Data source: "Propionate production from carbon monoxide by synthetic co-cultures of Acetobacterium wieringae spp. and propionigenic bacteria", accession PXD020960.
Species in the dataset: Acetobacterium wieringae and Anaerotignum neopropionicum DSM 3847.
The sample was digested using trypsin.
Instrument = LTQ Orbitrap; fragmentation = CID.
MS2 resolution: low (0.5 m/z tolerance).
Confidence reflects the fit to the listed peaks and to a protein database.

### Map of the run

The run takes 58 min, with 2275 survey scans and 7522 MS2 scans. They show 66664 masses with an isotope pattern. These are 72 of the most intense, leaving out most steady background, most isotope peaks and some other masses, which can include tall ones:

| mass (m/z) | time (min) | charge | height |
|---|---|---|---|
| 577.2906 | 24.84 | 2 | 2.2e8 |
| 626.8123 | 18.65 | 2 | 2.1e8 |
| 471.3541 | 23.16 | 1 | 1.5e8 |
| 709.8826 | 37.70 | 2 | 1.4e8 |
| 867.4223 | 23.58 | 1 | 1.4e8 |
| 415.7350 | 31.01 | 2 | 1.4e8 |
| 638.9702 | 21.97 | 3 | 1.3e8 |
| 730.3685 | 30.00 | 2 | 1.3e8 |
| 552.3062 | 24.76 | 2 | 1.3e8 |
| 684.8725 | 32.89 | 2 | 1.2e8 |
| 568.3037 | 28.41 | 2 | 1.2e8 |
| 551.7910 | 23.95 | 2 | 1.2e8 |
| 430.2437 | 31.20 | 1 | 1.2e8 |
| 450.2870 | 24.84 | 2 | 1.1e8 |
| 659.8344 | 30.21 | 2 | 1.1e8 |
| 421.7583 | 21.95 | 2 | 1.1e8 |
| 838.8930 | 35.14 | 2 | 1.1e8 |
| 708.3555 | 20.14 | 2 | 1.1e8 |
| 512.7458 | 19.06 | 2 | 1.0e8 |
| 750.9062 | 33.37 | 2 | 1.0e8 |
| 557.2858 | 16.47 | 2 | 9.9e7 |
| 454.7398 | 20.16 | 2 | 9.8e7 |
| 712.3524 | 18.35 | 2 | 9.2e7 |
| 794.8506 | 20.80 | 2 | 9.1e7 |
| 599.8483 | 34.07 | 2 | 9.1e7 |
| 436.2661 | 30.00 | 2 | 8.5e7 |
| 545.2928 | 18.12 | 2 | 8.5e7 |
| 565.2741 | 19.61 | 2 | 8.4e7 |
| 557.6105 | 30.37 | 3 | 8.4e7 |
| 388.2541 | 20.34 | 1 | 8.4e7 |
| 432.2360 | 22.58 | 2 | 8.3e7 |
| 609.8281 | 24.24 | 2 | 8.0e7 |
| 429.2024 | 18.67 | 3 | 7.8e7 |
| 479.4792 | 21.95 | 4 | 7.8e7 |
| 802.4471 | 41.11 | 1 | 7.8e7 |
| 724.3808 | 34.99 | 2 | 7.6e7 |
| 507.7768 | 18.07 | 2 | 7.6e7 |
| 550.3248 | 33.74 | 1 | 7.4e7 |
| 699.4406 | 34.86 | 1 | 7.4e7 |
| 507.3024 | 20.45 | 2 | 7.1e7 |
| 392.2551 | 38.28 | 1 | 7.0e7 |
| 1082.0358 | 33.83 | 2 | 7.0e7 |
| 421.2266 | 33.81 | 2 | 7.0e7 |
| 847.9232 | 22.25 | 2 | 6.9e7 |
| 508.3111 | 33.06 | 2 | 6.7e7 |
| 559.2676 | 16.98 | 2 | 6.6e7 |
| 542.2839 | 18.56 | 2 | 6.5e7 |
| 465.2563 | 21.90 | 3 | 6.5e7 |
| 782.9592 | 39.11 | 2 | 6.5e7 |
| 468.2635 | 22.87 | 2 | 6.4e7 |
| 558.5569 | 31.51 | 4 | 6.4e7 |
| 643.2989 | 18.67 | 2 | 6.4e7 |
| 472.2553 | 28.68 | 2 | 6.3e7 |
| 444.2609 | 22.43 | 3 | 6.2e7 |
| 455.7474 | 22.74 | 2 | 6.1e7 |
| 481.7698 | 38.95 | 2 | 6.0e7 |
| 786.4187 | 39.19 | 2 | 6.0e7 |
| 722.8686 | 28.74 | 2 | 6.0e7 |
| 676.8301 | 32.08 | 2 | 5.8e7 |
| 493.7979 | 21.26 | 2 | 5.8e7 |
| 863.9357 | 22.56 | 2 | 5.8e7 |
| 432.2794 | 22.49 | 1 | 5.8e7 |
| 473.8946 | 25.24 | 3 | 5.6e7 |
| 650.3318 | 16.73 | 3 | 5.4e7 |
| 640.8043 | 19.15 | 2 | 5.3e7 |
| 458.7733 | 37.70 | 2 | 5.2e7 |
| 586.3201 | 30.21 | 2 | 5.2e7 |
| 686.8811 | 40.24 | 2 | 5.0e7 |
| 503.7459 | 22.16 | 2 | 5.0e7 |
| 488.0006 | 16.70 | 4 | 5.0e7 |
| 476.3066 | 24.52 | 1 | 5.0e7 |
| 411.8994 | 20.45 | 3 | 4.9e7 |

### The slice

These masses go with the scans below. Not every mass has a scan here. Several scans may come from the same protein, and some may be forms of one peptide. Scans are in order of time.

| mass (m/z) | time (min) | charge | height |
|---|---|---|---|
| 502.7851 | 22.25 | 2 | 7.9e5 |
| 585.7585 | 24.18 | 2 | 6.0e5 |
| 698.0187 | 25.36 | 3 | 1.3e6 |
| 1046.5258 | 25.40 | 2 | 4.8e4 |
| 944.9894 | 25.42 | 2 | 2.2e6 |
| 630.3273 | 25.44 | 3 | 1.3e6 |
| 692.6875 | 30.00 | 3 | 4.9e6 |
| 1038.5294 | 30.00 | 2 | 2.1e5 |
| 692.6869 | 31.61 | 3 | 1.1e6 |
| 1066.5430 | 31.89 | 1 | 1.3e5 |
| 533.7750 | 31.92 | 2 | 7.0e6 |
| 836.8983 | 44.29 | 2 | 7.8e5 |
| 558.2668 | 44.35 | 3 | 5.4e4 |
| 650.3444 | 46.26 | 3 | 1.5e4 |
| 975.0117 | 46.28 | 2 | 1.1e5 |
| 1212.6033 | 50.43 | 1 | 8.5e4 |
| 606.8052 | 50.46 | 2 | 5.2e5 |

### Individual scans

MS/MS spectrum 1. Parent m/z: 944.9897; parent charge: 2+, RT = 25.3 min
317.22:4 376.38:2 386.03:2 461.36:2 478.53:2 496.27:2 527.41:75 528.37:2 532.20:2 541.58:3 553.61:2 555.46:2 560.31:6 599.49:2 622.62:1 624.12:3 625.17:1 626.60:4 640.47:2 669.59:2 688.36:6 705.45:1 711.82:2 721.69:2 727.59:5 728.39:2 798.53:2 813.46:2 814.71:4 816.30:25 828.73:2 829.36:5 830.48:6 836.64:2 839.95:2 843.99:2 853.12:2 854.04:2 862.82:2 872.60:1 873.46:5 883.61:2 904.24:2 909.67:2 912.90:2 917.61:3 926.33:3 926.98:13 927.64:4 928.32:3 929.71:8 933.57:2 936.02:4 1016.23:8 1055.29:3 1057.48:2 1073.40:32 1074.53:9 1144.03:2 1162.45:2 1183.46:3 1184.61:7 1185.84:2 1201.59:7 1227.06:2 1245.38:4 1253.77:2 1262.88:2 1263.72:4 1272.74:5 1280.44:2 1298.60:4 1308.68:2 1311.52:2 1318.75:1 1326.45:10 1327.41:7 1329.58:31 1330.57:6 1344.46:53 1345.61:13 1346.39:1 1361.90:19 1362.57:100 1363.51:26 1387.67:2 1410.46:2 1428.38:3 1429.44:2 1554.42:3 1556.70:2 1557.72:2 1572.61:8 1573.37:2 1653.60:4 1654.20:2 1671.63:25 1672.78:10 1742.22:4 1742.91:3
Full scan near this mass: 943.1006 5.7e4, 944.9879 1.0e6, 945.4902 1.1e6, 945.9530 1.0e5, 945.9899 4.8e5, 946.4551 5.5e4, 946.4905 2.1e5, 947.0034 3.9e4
Labelled peaks:
m/z 317.22: y3 +VAK
m/z 527.41: y5 +PL
m/z 727.59: y7 +TV
m/z 929.71: y9 +DS
m/z 1016.23: y10 +S
m/z 1073.40: y11 +G
m/z 1201.59: y12 +Q
m/z 1272.74: y13 +A
m/z 1329.58: y14 +G
m/z 853.12: y17^2+ +M(+15.99)EV
m/z 461.36: b4
m/z 560.31: b5 +V
m/z 688.36: b7 +GA
m/z 816.30: b8 +Q
m/z 873.46: b9 +G
m/z 1162.45: b12 +SDS
m/z 1362.57: b14 +TV
m/z 1572.61: b16 +PL
m/z 1671.63: b17 +V
m/z 1742.91: b18 +A
m/z 1183.46: y12-H2O
m/z 1184.61: y12-NH3
m/z 798.53: b8-H2O
m/z 1245.38: b13-H2O
m/z 1344.46: b14-H2O
m/z 936.02: parent-H2O^2+
m/z 528.37: y5 iso1
m/z 1074.53: y11 iso1
m/z 1330.57: y14 iso1
m/z 1363.51: b14 iso1
m/z 1672.78: b17 iso1
Possible peptides:
  IAM(+15.99)EVGAQGSDSTVPLVAK - 0.99
Source protein: phosphoenolpyruvate--glycerone phosphotransferase (dhaL, A0A5D0WI64, Acetobacterium wieringae)

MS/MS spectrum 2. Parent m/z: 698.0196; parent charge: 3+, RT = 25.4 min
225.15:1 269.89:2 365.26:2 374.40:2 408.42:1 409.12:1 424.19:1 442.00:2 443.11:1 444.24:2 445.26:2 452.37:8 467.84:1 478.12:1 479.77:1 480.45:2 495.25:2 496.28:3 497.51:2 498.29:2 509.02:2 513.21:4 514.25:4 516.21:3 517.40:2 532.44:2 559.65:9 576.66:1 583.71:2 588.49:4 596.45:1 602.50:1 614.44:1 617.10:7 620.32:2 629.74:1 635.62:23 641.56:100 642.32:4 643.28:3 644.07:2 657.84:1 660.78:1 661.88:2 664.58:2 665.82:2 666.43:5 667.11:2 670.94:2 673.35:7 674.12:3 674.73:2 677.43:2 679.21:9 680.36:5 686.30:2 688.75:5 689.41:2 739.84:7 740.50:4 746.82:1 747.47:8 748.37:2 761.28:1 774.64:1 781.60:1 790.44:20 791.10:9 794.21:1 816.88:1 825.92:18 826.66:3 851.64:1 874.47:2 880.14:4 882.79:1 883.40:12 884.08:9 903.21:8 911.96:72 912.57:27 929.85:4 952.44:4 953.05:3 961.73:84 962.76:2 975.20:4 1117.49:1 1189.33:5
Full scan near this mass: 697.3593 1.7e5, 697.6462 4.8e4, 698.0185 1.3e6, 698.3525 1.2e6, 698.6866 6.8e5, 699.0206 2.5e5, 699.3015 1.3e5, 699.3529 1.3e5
Labelled peaks:
m/z 747.47: y7
m/z 903.21: y8 +R
m/z 452.37: y8^2+
m/z 559.65: y10^2+ +TL
m/z 666.43: y12^2+ +VD
m/z 739.84: y13^2+ +M(+15.99)
m/z 790.44: y14^2+ +T
m/z 825.92: y15^2+ +A
m/z 883.40: y16^2+ +D
m/z 911.96: y17^2+ +G
m/z 961.73: y18^2+ +V
m/z 641.56: y18^3+
m/z 513.21: b6
m/z 975.20: b10
m/z 1189.33: b12 +TL
m/z 673.35: b13^2+ +R
m/z 952.44: y18-H2O^2+
m/z 635.62: y18-H2O^3+ or y18-NH3^3+
m/z 748.37: y7 iso1
Possible peptides:
  AVVGDATM(+15.99)VDTLRPAVDAM(+15.99)K - 0.99
Source protein: phosphoenolpyruvate--glycerone phosphotransferase (dhaL, A0A5D0WI64, Acetobacterium wieringae)

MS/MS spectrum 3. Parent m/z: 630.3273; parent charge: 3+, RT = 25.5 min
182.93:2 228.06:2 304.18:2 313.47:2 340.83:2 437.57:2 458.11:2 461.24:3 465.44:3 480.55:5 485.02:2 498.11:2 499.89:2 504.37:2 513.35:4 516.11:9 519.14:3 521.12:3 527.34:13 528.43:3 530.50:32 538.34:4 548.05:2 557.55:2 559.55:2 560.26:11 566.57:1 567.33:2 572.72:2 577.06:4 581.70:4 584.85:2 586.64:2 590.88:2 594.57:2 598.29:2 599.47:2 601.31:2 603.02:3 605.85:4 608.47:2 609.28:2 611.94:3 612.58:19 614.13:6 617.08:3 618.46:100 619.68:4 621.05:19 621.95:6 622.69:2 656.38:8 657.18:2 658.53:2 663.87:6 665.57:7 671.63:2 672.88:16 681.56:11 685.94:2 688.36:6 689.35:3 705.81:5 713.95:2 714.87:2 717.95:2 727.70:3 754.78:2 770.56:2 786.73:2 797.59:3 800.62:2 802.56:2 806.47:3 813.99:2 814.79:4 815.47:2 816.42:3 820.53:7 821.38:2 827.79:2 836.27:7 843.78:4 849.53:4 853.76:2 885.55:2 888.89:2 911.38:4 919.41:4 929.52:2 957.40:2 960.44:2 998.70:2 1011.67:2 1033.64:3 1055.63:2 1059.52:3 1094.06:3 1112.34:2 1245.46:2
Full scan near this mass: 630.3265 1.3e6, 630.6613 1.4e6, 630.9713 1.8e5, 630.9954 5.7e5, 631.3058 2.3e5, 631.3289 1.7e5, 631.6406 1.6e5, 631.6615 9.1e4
Same neutral mass as scan 1, at another charge and at about the same time. Recurring here: scan 1's b4, b5, b7, b8 and y5.
Labelled peaks:
m/z 527.34: y5
m/z 465.44: y9^2+
m/z 601.31: y12^2+ +QGS
m/z 665.57: y14^2+ +GA
m/z 714.87: y15^2+ +V
m/z 461.24: b4
m/z 560.26: b5 +V
m/z 688.36: b7 +GA
m/z 816.42: b8 +Q
m/z 538.34: b11^2+ +GSD
m/z 681.56: b14^2+ +STV
m/z 672.88: b14-H2O^2+
m/z 304.18: a3
m/z 528.43: y5 iso1
m/z 689.35: b7 iso1
Possible peptides:
  IAM(+15.99)EVGAQGSDSTVPLVAK - 0.99
Source protein: phosphoenolpyruvate--glycerone phosphotransferase (dhaL, A0A5D0WI64, Acetobacterium wieringae)

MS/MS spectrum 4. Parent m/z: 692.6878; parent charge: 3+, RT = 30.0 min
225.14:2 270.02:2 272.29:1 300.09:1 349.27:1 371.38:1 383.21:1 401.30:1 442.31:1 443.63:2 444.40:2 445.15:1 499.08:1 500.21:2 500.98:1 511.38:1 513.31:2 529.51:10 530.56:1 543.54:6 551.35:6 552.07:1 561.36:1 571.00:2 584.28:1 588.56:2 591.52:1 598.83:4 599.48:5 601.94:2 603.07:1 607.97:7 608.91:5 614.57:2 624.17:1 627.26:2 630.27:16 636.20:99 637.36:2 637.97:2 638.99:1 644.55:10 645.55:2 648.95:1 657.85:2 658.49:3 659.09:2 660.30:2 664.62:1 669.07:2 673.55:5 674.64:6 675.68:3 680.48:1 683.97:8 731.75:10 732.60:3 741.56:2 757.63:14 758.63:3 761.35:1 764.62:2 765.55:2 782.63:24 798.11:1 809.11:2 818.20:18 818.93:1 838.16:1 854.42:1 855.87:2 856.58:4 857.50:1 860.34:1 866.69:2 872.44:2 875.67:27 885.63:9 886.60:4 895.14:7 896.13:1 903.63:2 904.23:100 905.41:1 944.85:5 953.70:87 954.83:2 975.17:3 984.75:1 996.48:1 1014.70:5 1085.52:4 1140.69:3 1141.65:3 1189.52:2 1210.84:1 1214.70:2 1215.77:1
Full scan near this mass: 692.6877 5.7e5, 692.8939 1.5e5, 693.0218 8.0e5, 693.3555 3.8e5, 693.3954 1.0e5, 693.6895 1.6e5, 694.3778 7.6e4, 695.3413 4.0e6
Against scan 2, the neutral mass is about 16.00 Da lighter. Shared peaks include that scan's b13^2+. Moved by the same mass, divided by the ion's charge: scan 2's y10^2+ to 551.35, y12^2+ to 658.49, y13^2+ to 731.75, y14^2+ to 782.63, y15^2+ to 818.20.
Labelled peaks:
m/z 551.35: y10^2+
m/z 658.49: y12^2+ +VD
m/z 731.75: y13^2+ +M(+15.99)
m/z 782.63: y14^2+ +T
m/z 818.20: y15^2+ +A
m/z 875.67: y16^2+ +D
m/z 904.23: y17^2+ +G
m/z 953.70: y18^2+ +V
m/z 636.20: y18^3+
m/z 673.55: b13^2+
m/z 757.63: b15^2+ +PA
Possible peptides:
  AVVGDATM(+15.99)VDTLRPAVDAMK - 0.99
Source protein: phosphoenolpyruvate--glycerone phosphotransferase (dhaL, A0A5D0WI64, Acetobacterium wieringae)

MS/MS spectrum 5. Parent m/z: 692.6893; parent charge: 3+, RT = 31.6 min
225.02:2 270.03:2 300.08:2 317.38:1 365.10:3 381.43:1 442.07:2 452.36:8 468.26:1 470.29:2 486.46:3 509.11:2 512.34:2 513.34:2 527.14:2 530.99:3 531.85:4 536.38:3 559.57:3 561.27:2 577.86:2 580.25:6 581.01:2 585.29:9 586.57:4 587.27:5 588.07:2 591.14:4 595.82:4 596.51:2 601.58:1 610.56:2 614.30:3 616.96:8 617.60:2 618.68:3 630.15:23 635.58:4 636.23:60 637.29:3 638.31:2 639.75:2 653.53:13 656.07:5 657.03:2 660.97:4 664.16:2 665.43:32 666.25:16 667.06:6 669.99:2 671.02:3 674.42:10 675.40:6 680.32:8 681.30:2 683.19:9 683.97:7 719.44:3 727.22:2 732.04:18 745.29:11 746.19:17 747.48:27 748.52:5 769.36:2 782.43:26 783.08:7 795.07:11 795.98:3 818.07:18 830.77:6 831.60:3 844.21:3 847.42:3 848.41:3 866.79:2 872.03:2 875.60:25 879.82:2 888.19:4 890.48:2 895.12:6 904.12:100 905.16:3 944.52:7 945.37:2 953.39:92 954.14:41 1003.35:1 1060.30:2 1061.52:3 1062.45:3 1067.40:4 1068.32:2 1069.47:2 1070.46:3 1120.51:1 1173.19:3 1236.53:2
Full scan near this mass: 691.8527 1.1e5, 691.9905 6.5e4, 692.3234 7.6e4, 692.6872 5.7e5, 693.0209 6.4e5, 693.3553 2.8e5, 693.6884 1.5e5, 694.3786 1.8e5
Same precursor as scan 4, but 2 min later. A modification may sit on another residue here, which would move the fragments between the two sites. The peaks in common include scan 4's y13^2+, y14^2+, y15^2+, y16^2+, y17^2+, y18^2+ and y18^3+.
Labelled peaks:
m/z 365.10: y3 +AM(+15.99)K
m/z 747.48: y7
m/z 616.96: y11^2+
m/z 732.04: y13^2+ +MV
m/z 782.43: y14^2+ +T
m/z 818.07: y15^2+ +A
m/z 875.60: y16^2+ +D
m/z 904.12: y17^2+ +G
m/z 953.39: y18^2+ +V
m/z 636.23: y18^3+
m/z 614.30: b7
m/z 745.29: b8 +M
m/z 587.27: b12^2+
m/z 665.43: b13^2+ +R
m/z 630.15: y18-H2O^3+
m/z 748.52: y7 iso1
Possible peptides:
  AVVGDATMVDTLRPAVDAM(+15.99)K - 0.99
Source protein: phosphoenolpyruvate--glycerone phosphotransferase (dhaL, A0A5D0WI64, Acetobacterium wieringae)

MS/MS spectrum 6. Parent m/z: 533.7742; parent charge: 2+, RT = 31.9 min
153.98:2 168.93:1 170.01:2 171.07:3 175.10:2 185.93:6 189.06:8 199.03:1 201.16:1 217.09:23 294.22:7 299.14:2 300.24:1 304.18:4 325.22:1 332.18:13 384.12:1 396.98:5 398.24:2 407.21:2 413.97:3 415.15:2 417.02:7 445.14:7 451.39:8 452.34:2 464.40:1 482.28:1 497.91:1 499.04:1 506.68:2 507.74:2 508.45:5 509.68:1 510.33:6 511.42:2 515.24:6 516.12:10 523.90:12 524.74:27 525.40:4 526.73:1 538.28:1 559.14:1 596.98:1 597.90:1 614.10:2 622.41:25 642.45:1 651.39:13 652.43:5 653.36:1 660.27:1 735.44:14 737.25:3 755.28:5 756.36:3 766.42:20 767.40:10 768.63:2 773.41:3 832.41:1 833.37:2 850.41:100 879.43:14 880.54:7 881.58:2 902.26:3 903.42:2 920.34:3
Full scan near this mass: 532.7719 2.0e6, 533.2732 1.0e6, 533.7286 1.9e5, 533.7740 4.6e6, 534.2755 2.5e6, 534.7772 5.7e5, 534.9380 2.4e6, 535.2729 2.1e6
Labelled peaks:
m/z 294.22: y2 +FK
m/z 407.21: y3 +I
m/z 508.45: y4 +T
m/z 622.41: y5 +N
m/z 735.44: y6 +I
m/z 850.41: y7 +D
m/z 217.09: b2 +SE
m/z 332.18: b3 +D
m/z 445.14: b4 +I
m/z 773.41: b7 +NTI
m/z 920.34: b8 +F
m/z 189.06: a2
m/z 304.18: a3
m/z 524.74: parent-H2O^2+
Possible peptides:
  SEDINTIFK - 0.99
Source protein: phosphoenolpyruvate--glycerone phosphotransferase (dhaL, A0A5D0WI64, Acetobacterium wieringae)

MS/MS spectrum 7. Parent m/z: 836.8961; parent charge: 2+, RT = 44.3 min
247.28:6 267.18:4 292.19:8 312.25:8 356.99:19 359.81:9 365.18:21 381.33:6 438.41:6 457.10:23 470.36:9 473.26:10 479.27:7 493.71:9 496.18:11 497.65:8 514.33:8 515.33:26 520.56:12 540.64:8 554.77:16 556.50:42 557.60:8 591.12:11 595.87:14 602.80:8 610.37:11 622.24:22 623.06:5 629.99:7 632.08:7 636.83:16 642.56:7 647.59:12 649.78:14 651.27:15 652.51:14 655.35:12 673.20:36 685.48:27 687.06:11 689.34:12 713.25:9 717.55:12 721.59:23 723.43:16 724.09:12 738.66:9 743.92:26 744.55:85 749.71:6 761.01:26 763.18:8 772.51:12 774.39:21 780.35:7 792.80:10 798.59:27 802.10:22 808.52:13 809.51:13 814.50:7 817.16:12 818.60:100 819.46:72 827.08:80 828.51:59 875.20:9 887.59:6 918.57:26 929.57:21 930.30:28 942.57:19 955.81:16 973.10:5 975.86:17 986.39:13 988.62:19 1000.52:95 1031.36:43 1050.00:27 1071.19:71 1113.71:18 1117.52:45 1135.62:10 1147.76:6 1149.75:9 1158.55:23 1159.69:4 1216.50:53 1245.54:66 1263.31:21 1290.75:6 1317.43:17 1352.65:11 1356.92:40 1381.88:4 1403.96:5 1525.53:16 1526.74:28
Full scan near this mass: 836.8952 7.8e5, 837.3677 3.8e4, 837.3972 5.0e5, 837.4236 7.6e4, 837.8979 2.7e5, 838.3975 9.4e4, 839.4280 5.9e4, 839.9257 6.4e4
Labelled peaks:
m/z 457.10: y3 +FYK
m/z 556.50: y4 +V
m/z 685.48: y5 +E
m/z 798.59: y6 +L
m/z 929.57: y7 +M
m/z 1000.52: y8 +A
m/z 1158.55: y10 +SA
m/z 1245.54: y11 +S
m/z 1403.96: y13 +SA
m/z 356.99: b4
m/z 515.33: b6 +AS
m/z 673.20: b8 +SA
m/z 744.55: b9 +A
m/z 875.20: b10 +M
m/z 988.62: b11 +L
m/z 1117.52: b12 +E
m/z 1216.50: b13 +V
m/z 1526.74: b15 +FY
m/z 292.19: y2-H2O
m/z 780.35: y6-H2O
m/z 655.35: b8-H2O
m/z 557.60: y4 iso1
m/z 1159.69: y10 iso1
Possible peptides:
  DPGSASSAAMLEVFYK - 0.99
Source protein: phosphoenolpyruvate--glycerone phosphotransferase (dhaL, A0A5D0WI64, Acetobacterium wieringae)

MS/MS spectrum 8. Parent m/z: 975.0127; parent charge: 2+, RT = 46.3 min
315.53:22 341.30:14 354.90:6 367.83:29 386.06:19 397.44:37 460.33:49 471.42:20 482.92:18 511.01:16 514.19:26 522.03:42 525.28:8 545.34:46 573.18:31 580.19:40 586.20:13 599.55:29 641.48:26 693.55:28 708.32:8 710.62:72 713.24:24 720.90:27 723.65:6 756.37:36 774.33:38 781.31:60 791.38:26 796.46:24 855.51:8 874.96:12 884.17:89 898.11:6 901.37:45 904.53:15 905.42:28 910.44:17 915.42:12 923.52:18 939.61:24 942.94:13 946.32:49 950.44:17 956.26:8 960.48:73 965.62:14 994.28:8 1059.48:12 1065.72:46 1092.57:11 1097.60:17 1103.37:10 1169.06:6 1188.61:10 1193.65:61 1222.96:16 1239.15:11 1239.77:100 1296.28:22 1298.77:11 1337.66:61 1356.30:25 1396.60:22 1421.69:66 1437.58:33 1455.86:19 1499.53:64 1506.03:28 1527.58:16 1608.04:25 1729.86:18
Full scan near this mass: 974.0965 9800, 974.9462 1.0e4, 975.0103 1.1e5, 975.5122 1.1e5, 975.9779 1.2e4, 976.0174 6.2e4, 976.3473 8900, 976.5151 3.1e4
Labelled peaks:
m/z 710.62: y7
m/z 781.31: y8 +A
m/z 1065.72: y12
m/z 1193.65: y13 +K
m/z 1421.69: y15 +LD
m/z 641.48: b7
m/z 756.37: b8 +D
m/z 1097.60: b12
m/z 1239.77: b14 +AA
m/z 965.62: b10-H2O
Possible peptides:
  NAGTALLDKVGGAAGPLYGGF - 0.90
Source protein: phosphoenolpyruvate--glycerone phosphotransferase (dhaL, A0A5D0WI64, Acetobacterium wieringae)

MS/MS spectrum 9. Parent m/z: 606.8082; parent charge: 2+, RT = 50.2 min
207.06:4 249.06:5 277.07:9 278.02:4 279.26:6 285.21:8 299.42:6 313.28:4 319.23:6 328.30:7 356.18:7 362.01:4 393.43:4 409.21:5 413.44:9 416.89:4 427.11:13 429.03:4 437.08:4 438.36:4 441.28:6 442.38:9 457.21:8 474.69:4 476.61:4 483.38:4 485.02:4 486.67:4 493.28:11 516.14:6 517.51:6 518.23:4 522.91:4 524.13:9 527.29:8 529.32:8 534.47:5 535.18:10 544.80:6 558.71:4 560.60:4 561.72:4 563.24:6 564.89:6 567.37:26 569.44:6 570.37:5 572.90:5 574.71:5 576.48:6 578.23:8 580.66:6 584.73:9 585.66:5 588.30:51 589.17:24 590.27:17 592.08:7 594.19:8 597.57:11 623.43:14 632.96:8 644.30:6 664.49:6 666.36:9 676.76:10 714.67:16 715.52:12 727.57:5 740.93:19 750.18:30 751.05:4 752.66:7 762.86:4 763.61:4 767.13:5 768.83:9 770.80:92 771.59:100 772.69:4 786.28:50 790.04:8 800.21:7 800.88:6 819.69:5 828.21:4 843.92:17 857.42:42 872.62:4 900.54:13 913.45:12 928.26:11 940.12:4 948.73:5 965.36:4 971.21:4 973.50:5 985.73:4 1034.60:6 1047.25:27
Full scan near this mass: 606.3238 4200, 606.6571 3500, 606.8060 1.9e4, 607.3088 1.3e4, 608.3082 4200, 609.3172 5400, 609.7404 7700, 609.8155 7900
Labelled peaks:
m/z 313.28: y2 +FF
m/z 427.11: y4 +GG
m/z 857.42: y8
m/z 928.26: y9 +A
m/z 285.21: b4
m/z 356.18: b5 +A
m/z 623.43: b8 +GPL
m/z 786.28: b9 +Y
m/z 900.54: b11 +GG
m/z 409.21: y4-H2O
m/z 328.30: a5
Possible peptides:
  VGGAAGPLYGGFF - 0.99
Source protein: phosphoenolpyruvate--glycerone phosphotransferase (dhaL, A0A5D0WI64, Acetobacterium wieringae)

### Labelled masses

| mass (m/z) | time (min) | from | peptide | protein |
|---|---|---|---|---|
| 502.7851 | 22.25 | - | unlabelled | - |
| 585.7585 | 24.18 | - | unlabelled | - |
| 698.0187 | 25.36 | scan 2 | AVVGDATM(+15.99)VDTLRPAVDAM(+15.99)K | dhaL |
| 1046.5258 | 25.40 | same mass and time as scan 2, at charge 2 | AVVGDATM(+15.99)VDTLRPAVDAM(+15.99)K | dhaL |
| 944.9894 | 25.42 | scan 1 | IAM(+15.99)EVGAQGSDSTVPLVAK | dhaL |
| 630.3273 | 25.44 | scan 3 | IAM(+15.99)EVGAQGSDSTVPLVAK | dhaL |
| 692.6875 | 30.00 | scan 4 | AVVGDATM(+15.99)VDTLRPAVDAMK | dhaL |
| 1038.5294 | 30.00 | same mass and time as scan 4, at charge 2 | AVVGDATM(+15.99)VDTLRPAVDAMK | dhaL |
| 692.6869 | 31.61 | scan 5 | AVVGDATMVDTLRPAVDAM(+15.99)K | dhaL |
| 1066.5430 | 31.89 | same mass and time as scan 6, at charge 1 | SEDINTIFK | dhaL |
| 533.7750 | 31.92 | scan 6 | SEDINTIFK | dhaL |
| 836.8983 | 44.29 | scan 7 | DPGSASSAAMLEVFYK | dhaL |
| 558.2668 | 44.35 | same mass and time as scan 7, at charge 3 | DPGSASSAAMLEVFYK | dhaL |
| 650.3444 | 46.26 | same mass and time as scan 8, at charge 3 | NAGTALLDKVGGAAGPLYGGF | dhaL |
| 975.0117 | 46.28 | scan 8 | NAGTALLDKVGGAAGPLYGGF | dhaL |
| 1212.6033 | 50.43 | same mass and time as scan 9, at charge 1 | VGGAAGPLYGGFF | dhaL |
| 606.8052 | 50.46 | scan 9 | VGGAAGPLYGGFF | dhaL |

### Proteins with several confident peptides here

- Scans 1, 2, 3, 4, 5, 6, 7, 8 and 9: 6 peptides of phosphoenolpyruvate--glycerone phosphotransferase (dhaL, A0A5D0WI64, Acetobacterium wieringae). These scans cover residues 61-91, 126-145, 161-179 and 195-210 of its 213 residues.